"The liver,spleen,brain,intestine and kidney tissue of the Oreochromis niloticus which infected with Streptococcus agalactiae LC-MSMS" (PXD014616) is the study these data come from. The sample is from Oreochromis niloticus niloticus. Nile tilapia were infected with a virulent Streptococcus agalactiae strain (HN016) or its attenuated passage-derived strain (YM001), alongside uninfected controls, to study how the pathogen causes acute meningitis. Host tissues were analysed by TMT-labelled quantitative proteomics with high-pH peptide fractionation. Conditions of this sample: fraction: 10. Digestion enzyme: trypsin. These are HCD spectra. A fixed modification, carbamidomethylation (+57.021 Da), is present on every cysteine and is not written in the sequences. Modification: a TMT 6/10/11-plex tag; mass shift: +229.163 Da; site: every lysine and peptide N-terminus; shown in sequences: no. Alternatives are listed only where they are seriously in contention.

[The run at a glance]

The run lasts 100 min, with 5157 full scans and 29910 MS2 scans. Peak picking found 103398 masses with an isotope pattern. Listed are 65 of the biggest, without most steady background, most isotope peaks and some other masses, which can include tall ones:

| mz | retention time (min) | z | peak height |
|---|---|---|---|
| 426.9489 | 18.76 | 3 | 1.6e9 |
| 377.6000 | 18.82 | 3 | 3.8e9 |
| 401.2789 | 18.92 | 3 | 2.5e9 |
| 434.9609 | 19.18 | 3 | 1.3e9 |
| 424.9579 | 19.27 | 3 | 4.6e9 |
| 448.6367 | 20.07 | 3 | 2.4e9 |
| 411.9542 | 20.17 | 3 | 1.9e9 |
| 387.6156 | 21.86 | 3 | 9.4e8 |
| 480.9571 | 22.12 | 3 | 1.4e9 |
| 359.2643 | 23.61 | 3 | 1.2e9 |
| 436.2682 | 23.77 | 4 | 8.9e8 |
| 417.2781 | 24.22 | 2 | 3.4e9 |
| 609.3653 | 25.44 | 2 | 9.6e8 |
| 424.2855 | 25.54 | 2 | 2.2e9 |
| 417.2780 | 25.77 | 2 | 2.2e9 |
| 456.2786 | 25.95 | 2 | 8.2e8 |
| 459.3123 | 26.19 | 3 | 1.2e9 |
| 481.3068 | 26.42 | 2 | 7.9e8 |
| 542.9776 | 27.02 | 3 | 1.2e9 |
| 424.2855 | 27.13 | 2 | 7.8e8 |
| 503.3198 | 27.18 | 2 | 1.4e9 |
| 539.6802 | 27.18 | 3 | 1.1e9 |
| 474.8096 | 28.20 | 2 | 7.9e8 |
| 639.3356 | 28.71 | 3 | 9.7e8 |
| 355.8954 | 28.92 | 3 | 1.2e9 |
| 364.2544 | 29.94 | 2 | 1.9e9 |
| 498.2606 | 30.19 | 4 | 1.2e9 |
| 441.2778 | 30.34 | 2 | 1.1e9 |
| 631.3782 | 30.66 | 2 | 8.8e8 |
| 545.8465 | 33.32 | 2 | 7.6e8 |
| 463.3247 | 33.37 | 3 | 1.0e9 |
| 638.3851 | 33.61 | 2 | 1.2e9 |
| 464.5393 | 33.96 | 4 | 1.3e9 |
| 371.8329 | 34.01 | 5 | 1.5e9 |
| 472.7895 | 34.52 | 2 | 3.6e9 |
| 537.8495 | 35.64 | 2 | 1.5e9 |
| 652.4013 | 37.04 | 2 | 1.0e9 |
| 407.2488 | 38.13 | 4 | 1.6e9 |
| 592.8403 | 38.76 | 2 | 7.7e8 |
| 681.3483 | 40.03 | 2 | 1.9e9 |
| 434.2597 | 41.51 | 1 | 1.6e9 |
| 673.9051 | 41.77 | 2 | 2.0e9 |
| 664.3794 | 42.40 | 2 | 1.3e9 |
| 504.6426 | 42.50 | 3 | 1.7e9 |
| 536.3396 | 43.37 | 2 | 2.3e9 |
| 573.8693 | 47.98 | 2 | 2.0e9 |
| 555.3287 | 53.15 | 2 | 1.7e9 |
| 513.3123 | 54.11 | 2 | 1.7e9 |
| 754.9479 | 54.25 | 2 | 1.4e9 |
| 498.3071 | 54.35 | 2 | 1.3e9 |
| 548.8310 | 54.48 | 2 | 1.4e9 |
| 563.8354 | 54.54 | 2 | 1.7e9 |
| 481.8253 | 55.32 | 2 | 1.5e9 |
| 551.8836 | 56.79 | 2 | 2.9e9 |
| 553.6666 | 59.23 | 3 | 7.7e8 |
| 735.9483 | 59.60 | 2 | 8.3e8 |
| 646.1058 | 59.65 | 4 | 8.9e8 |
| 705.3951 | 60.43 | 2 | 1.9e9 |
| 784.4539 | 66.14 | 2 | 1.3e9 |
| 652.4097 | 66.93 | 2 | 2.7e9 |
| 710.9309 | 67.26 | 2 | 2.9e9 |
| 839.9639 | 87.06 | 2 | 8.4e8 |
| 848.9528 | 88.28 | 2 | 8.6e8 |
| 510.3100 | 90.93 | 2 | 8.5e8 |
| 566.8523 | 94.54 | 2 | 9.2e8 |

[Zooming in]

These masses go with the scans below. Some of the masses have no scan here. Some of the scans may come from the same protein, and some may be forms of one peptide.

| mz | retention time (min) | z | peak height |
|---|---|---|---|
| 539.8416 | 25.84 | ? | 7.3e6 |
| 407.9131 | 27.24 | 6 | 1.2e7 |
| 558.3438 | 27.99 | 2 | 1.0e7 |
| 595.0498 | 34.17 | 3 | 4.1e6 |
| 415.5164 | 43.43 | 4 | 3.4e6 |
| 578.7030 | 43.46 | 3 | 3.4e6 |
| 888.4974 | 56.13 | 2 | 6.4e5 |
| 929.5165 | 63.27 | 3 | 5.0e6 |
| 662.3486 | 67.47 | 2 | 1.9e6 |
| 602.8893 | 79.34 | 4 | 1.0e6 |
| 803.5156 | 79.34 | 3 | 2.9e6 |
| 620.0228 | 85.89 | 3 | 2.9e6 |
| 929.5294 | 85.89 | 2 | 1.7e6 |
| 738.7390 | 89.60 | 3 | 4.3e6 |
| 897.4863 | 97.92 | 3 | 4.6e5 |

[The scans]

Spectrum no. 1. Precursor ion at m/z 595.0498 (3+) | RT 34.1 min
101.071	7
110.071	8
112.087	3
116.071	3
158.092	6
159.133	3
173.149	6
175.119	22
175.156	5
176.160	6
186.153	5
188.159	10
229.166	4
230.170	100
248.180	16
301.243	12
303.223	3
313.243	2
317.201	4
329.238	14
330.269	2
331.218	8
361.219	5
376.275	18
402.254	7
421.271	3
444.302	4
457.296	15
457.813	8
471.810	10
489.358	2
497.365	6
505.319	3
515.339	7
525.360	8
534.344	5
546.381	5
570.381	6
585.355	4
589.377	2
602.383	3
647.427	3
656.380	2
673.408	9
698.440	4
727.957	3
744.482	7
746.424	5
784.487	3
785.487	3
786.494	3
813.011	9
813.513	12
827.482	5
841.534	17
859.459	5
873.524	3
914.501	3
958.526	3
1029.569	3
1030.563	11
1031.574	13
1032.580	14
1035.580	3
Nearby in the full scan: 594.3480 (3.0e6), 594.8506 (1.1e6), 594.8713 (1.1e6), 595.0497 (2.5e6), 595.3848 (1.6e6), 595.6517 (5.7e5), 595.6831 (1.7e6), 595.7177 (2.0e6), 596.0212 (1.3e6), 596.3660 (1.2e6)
Marked peaks:
- y1, 376.275
- y2, 489.358
- y3, 546.381
- y4, 647.427
- y5, 744.482
- y6, 841.534
- y6++, 421.271
- y9++, 727.957
- b1, 329.238
- b2, 457.296
- b3, 585.355
- b4++, 471.810
- a1, 301.243
- precursor-NH3+++, 589.377
- Imm-Q, 101.071
- intact tag, 230.170
Putative peptide: VQQKPPTGIK
Reliability: 0.99
From: Phosphoacetylglucosamine mutase (PGM3, A0A669EB56)

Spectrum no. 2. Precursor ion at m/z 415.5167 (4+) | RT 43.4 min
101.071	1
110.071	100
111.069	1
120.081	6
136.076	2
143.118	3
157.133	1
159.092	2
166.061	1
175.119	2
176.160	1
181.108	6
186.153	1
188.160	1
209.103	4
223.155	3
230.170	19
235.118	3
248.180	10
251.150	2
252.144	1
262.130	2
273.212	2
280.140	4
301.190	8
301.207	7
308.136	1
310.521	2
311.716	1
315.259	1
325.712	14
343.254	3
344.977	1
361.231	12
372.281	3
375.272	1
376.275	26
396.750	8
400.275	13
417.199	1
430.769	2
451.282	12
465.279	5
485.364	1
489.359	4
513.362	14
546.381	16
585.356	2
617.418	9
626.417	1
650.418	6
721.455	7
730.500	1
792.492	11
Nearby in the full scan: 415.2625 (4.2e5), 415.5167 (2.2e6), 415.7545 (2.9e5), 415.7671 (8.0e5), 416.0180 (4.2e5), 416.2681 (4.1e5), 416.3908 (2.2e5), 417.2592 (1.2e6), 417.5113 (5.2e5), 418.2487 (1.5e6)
Marked peaks:
- y1, 376.275
- y2, 489.359
- y3, 546.381
- y4, 617.418
- y5, 730.500
- b1, 301.207
- b2, 400.275
- b3, 513.362
- b4, 650.418
- b4++, 325.712
- b5, 721.455
- b5++, 361.231
- b6, 792.492
- b6++, 396.750
- b7++, 465.279
- b7+++, 310.521
- a1, 273.212
- a2, 372.281
- a3, 485.364
- int(HA-CO), 181.108
- int(HA), 209.103
- int(LH-CO), 223.155
- int(LH), 251.150
- int(HAA), 280.140
- int(HAAH), 417.199
- Imm-H, 110.071
- intact tag, 230.170
Putative peptide: AVLHAAHIAGLK
Reliability: 0.99
From: Hypoxia up-regulated protein 1 (HYOU1, A0A669BHA9)

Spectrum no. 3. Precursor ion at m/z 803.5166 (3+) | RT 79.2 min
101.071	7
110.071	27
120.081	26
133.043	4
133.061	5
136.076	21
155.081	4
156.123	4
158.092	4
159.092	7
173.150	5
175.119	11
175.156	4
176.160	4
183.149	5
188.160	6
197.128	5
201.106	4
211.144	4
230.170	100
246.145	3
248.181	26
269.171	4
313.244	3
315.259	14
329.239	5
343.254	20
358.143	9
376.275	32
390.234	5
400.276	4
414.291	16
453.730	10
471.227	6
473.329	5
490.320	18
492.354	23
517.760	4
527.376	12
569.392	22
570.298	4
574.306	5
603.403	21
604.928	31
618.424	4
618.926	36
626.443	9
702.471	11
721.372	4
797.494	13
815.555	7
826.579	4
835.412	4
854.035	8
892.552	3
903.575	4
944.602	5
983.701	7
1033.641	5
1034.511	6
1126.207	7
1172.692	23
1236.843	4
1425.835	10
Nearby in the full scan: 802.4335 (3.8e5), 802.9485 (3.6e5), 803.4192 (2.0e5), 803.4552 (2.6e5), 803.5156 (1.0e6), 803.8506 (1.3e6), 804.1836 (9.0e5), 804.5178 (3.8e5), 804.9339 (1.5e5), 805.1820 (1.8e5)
Marked peaks:
- y1, 376.275
- y2, 490.320
- y3, 603.403
- y4, 702.471
- y5, 815.555
- y6, 944.602
- y8, 1172.692
- y11, 1425.835
- y15++, 1033.641
- b1, 343.254
- b2, 414.291
- b3, 527.376
- b4, 626.443
- b5, 983.701
- b5++, 492.354
- b7++, 569.392
- b8, 1236.843
- b8++, 618.926
- b11++, 797.494
- b12++, 854.035
- b13++, 903.575
- a1, 315.259
- int(PG), 155.081
- int(VP), 197.128
- int(PME), 358.143
- int(PMEI), 471.227
- int(PMEIV), 570.298
- intact tag, 230.170
Putative peptide: IAIVKPGVPMEIVLNK
Reliability: 0.99
From: Hypoxia up-regulated protein 1 (HYOU1, A0A669BHA9)

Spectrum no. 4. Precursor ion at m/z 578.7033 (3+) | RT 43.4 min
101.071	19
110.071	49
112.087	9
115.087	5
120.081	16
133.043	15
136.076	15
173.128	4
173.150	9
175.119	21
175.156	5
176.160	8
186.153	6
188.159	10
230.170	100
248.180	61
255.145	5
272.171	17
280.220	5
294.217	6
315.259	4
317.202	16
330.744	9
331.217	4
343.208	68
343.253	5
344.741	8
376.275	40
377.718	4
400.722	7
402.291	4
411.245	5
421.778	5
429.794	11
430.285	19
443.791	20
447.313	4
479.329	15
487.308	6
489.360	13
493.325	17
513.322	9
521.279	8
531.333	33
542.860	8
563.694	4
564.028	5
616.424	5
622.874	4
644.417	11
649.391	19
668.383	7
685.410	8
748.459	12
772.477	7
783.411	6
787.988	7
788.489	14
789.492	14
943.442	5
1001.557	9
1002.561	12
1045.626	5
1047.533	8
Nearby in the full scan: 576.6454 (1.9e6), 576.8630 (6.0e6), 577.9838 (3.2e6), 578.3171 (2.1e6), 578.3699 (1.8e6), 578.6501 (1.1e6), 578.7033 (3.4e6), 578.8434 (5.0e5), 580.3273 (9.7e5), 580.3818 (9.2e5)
Marked peaks:
- y1, 376.275
- y2, 489.360
- y3, 649.391
- y4, 748.459
- y7, 1045.626
- b1++, 294.217
- b2++, 344.741
- b4++, 443.791
- b5++, 493.325
- b6++, 542.860
- b7++, 622.874
- Imm-C(cam), 133.043
- intact tag, 230.170
Putative peptide: KTPTVVCLK at M+1
Reliability: 0.99
From: Hypoxia up-regulated protein 1 (HYOU1, A0A669BHA9)

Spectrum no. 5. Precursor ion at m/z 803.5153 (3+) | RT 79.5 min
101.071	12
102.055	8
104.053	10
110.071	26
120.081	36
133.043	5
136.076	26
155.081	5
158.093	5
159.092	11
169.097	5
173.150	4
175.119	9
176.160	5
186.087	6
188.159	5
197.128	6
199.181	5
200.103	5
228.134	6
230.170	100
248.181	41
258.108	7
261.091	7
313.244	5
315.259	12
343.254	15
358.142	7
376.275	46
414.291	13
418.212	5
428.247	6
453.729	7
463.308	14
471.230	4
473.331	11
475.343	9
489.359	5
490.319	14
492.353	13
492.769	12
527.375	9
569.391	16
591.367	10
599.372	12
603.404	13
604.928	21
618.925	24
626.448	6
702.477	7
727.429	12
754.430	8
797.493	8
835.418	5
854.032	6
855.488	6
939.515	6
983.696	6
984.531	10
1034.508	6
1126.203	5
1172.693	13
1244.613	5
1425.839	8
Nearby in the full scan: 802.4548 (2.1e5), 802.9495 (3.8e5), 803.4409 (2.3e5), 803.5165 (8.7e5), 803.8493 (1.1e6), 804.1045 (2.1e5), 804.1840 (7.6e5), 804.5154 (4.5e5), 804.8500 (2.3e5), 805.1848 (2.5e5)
The same precursor as scan 3 and at about the same time. Shared peaks include scan 3's b11++, b12++, y1, y2, y3, y4, y8 and y11.
Marked peaks:
- y1, 376.275
- y2, 490.319
- y3, 603.404
- y4, 702.477
- y8, 1172.693
- y11, 1425.839
- b1, 343.254
- b2, 414.291
- b3, 527.375
- b4, 626.448
- b5, 983.696
- b5++, 492.353
- b7++, 569.391
- b8++, 618.925
- b11++, 797.493
- b12++, 854.032
- a1, 315.259
- int(PME), 358.142
- int(PMEI), 471.230
- Imm-E, 102.055
- Imm-M, 104.053
- intact tag, 230.170
Putative peptide: IAIVKPGVPMEIVLNK
Reliability: 0.99
From: Hypoxia up-regulated protein 1 (HYOU1, A0A669BHA9)

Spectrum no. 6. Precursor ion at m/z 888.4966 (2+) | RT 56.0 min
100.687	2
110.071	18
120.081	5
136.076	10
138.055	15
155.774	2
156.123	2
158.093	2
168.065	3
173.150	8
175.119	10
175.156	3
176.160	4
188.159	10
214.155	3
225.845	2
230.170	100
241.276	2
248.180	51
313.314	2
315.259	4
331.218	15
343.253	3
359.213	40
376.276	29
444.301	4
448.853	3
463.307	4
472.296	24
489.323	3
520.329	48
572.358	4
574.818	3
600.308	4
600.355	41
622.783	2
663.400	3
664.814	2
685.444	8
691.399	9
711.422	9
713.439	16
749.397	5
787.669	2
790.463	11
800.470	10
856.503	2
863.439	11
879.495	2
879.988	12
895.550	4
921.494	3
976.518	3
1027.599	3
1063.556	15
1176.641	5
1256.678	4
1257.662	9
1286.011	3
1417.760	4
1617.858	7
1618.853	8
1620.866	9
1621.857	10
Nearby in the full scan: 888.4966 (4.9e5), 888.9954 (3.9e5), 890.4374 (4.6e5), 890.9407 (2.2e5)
Marked peaks:
- y1, 376.276
- y2, 463.307
- y3, 520.329
- y5, 749.397
- y6, 863.439
- y7, 976.518
- y8, 1063.556
- y9, 1176.641
- b1, 359.213
- b2, 472.296
- b3, 600.355
- b4, 713.439
- b5, 800.470
- b7, 1027.599
- b9, 1256.678
- b6-H2O, 895.550
- a1, 331.218
- a2, 444.301
- a3, 572.358
- a4, 685.444
- precursor-H2O++, 879.495
- precursor-NH3++, 879.988
- intact tag, 230.170
Putative peptide: ELQISLNNDGSK
Reliability: 0.99
From: Phosphoacetylglucosamine mutase (PGM3, A0A669EB56)

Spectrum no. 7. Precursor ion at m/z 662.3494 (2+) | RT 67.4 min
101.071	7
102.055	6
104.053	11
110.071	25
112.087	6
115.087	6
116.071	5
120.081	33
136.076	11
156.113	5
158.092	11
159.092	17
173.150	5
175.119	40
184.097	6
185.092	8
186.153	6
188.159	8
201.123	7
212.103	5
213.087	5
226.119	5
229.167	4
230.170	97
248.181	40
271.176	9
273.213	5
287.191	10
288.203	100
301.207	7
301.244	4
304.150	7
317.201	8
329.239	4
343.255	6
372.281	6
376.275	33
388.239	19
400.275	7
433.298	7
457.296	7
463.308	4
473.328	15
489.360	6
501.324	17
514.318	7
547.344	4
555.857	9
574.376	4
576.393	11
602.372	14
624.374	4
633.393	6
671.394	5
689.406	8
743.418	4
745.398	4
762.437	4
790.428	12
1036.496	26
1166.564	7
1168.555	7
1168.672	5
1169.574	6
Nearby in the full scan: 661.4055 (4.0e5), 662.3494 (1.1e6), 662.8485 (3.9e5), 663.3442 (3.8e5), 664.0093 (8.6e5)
Marked peaks:
- y1, 175.119
- y2, 288.203
- b1, 287.191
- b2, 400.275
- b3, 457.296
- b4, 514.318
- b6, 790.428
- b8, 1036.496
- y1-NH3, 158.092
- y2-NH3, 271.176
- a2, 372.281
- a6, 762.437
- Imm-E, 102.055
- Imm-M, 104.053
- Imm-R-NH3, 112.087
- Imm-F, 120.081
- intact tag, 230.170
Putative peptide: GLGGFEMDLR
Reliability: 0.99
From: Hypoxia up-regulated protein 1 (HYOU1, A0A669BHA9)

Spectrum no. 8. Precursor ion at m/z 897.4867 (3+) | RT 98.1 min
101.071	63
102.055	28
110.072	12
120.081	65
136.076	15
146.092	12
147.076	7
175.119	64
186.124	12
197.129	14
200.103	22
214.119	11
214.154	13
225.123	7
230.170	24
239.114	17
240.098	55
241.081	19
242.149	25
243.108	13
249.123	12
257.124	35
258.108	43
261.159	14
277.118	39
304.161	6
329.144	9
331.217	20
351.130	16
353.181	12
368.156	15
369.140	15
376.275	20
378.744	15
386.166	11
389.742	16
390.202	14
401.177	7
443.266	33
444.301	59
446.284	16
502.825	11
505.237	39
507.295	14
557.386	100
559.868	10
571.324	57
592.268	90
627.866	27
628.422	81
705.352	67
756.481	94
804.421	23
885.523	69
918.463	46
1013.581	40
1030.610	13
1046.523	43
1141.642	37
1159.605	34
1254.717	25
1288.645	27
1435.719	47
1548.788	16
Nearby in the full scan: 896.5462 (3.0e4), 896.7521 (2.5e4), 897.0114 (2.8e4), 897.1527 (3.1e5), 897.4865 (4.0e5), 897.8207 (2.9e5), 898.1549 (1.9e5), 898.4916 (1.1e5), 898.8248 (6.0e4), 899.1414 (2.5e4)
Marked peaks: -
Putative peptide: none found
Seems to contain ions of: TIIAQEQQIFELQNVISSNER/3 at m/z 897.15, with y1 175.119, y2 304.161, b2 444.301, y4 505.237, b3 557.386, y5 592.268, b4 628.422, y6 705.352, b5 756.481, y7 804.421, b6 885.523, y8 918.463, b7 1013.581, y9 1046.523, b8 1141.642, y10 1159.605, b9 1254.717, y11 1288.645, y12 1435.719

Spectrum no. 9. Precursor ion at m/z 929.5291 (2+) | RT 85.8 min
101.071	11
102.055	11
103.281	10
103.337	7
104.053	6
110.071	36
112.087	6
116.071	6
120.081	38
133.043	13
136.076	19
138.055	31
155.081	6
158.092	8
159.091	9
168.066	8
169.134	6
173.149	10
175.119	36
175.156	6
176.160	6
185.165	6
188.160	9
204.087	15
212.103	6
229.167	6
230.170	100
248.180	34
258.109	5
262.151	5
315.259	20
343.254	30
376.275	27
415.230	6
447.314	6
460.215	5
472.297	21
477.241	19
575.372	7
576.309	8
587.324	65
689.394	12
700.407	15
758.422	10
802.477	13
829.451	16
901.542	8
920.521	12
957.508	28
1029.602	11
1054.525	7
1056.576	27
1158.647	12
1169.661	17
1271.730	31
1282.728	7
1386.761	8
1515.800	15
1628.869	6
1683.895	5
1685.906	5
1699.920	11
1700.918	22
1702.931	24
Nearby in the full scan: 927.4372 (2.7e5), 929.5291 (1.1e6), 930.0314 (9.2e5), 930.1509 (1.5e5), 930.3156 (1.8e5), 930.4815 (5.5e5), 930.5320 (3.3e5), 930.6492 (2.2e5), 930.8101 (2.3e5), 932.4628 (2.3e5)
Marked peaks:
- y1, 175.119
- y5, 477.241
- y6, 576.309
- y7, 689.394
- y8, 802.477
- y9, 901.542
- y10, 1029.602
- y11, 1158.647
- y12, 1271.730
- y13, 1386.761
- y14, 1515.800
- b1, 343.254
- b2, 472.297
- b3, 587.324
- b4, 700.407
- b5, 829.451
- b6, 957.508
- b7, 1056.576
- b8, 1169.661
- y1-NH3, 158.092
- y5-NH3, 460.215
- a1, 315.259
- precursor-H2O++, 920.521
- int(EQ), 258.109
- Imm-Q, 101.071
- Imm-E, 102.055
- Imm-R-NH3, 112.087
- intact tag, 230.170
Putative peptide: LEDIEQVILVGGSTR
Reliability: 0.99
From: Hypoxia up-regulated protein 1 (HYOU1, A0A669BHA9)

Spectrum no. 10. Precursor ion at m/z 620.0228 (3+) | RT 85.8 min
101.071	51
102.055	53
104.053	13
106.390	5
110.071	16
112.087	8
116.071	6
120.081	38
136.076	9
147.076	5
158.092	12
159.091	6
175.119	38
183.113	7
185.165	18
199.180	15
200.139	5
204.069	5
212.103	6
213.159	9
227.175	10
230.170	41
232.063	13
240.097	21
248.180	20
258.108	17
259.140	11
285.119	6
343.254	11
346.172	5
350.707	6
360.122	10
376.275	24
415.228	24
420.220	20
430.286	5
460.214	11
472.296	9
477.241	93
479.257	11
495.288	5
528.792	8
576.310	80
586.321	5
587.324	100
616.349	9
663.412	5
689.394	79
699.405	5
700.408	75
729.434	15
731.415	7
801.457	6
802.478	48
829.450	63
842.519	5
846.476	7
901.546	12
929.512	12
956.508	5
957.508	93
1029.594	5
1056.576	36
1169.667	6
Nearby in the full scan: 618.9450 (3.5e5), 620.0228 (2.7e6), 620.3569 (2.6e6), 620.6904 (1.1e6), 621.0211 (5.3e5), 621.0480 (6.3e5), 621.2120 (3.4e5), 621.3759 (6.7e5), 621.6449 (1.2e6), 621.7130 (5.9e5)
The same neutral mass as scan 9, in a different charge state and at about the same time. Shared peaks include scan 9's b7, b8, y1, y5, y6, y7, y8 and y9.
Marked peaks:
- y1, 175.119
- y4, 420.220
- y5, 477.241
- y6, 576.310
- y7, 689.394
- y8, 802.478
- y9, 901.546
- b1, 343.254
- b2, 472.296
- b3, 587.324
- b4, 700.408
- b5, 829.450
- b6, 957.508
- b7, 1056.576
- b8, 1169.667
- y1-NH3, 158.092
- y2-NH3, 259.140
- y3-NH3, 346.172
- y5-NH3, 460.214
- a5, 801.457
- a6, 929.512
- int(VI-CO), 185.165
- int(IL-CO), 199.180
- int(VI), 213.159
- int(IL), 227.175
- int(EQ-H2O), 240.097
- int(EQ), 258.108
- Imm-Q, 101.071
- Imm-E, 102.055
- Imm-R-NH3, 112.087
- intact tag, 230.170
Putative peptide: LEDIEQVILVGGSTR
Reliability: 0.99
From: Hypoxia up-regulated protein 1 (HYOU1, A0A669BHA9)

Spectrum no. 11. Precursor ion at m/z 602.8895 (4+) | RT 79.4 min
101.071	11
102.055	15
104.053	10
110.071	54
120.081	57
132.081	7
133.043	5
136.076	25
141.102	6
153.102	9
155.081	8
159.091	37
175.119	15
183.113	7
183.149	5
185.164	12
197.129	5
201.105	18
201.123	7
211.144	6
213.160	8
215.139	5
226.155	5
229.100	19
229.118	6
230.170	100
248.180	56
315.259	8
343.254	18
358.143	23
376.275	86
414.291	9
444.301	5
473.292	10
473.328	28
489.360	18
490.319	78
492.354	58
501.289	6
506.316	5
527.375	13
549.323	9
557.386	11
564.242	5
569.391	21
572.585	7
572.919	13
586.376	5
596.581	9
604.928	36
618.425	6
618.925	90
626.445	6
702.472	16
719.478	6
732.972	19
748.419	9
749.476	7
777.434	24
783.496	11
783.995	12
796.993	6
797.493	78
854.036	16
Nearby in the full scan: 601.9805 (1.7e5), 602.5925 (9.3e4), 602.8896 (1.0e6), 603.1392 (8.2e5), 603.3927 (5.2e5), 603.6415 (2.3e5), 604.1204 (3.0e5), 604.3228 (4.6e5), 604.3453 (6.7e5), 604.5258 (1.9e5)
Same neutral mass as scan 3, at another charge and at about the same time. Shared peaks include scan 3's b5++, b7++, b8++, b11++, b12++, y1, y2 and y4.
Marked peaks:
- y1, 376.275
- y2, 490.319
- y4, 702.472
- b1, 343.254
- b2, 414.291
- b3, 527.375
- b4, 626.445
- b5++, 492.354
- b7++, 569.391
- b8++, 618.925
- b10++, 732.972
- b11++, 797.493
- b12++, 854.036
- y2-NH3, 473.292
- y3-NH3, 586.376
- a1, 315.259
- int(PG), 155.081
- int(IV-CO), 185.164
- int(VP), 197.129
- int(PM-CO), 201.105
- int(IV), 213.160
- int(PM), 229.100
- int(PME), 358.143
- Imm-E, 102.055
- Imm-M, 104.053
- intact tag, 230.170
Putative peptide: IAIVKPGVPMEIVLNK
Reliability: 0.99
From: Hypoxia up-regulated protein 1 (HYOU1, A0A669BHA9)

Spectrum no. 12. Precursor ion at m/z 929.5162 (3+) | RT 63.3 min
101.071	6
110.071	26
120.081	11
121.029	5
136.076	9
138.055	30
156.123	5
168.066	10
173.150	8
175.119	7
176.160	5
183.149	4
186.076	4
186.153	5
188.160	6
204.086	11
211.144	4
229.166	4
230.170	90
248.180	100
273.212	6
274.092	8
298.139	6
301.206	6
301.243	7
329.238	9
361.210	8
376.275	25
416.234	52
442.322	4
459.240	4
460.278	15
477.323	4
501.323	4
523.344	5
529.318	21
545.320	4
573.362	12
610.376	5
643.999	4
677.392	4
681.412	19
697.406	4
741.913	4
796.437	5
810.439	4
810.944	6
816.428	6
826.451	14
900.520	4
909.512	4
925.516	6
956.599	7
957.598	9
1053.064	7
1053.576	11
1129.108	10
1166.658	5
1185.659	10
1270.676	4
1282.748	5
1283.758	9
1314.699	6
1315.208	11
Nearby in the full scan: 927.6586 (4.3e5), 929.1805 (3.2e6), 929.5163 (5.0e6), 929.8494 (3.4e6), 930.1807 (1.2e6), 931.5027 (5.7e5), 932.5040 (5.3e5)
Marked peaks: -
Putative peptide: no peptide assigned

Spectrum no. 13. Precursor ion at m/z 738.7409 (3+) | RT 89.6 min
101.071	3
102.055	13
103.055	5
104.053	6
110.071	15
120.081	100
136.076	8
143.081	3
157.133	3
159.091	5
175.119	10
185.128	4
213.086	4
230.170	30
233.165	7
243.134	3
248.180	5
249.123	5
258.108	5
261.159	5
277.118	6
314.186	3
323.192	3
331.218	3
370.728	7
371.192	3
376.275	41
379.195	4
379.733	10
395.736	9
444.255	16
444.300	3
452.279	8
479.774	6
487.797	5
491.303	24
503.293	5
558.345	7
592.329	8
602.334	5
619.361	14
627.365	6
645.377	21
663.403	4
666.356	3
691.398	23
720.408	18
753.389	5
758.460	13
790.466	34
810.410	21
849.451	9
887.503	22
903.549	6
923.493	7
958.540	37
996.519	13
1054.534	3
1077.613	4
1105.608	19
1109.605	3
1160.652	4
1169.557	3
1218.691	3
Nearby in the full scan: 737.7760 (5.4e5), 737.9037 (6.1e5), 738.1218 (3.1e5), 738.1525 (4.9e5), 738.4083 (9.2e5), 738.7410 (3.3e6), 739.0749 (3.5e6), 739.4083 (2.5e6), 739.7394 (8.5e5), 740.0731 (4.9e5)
Marked peaks:
- y1, 376.275
- y2, 491.303
- y3, 619.361
- y4, 720.408
- y5, 849.451
- y6, 996.519
- y7, 1109.605
- b1, 331.218
- b2, 444.300
- b3, 558.345
- b4, 645.377
- b5, 758.460
- b6, 887.503
- b7, 958.540
- b8, 1105.608
- b9, 1218.691
- y3-NH3, 602.334
- b4-H2O, 627.365
- a8, 1077.613
- int(FI-CO), 233.165
- int(LE), 243.134
- int(FE-CO), 249.123
- int(FI), 261.159
- int(FE), 277.118
- Imm-Q, 101.071
- Imm-E, 102.055
- Imm-F, 120.081
- intact tag, 230.170
Putative peptide: TLNSLEAFIFETQDK
Reliability: 0.99
From: Hypoxia up-regulated protein 1 (HYOU1, A0A669BHA9)

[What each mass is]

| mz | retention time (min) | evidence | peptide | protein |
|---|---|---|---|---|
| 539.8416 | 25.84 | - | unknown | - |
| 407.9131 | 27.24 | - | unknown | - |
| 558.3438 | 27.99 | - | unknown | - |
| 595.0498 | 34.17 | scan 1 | VQQKPPTGIK | PGM3 |
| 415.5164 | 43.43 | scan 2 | AVLHAAHIAGLK | HYOU1 |
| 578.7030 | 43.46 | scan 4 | KTPTVVCLK at M+1 | HYOU1 |
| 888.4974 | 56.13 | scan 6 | ELQISLNNDGSK | PGM3 |
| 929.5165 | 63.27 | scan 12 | unknown | - |
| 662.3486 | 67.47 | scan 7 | GLGGFEMDLR | HYOU1 |
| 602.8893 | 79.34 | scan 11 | IAIVKPGVPMEIVLNK | HYOU1 |
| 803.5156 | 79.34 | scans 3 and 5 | IAIVKPGVPMEIVLNK | HYOU1 |
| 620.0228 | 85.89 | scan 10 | LEDIEQVILVGGSTR | HYOU1 |
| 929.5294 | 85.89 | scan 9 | LEDIEQVILVGGSTR | HYOU1 |
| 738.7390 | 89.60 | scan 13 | TLNSLEAFIFETQDK | HYOU1 |
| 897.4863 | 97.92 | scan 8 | unknown | - |

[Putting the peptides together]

- Scans 1 and 6: 2 peptides of Phosphoacetylglucosamine mutase (PGM3, A0A669EB56). These scans cover residues 232-243 and 257-266 of its 546 residues.
- Scans 2, 3, 4, 5, 7, 9, 10, 11 and 13: 6 peptides of Hypoxia up-regulated protein 1 (HYOU1, A0A669BHA9). These scans cover residues 41-56, 61-69, 181-192, 263-272, 366-380 and 719-733 of its 979 residues.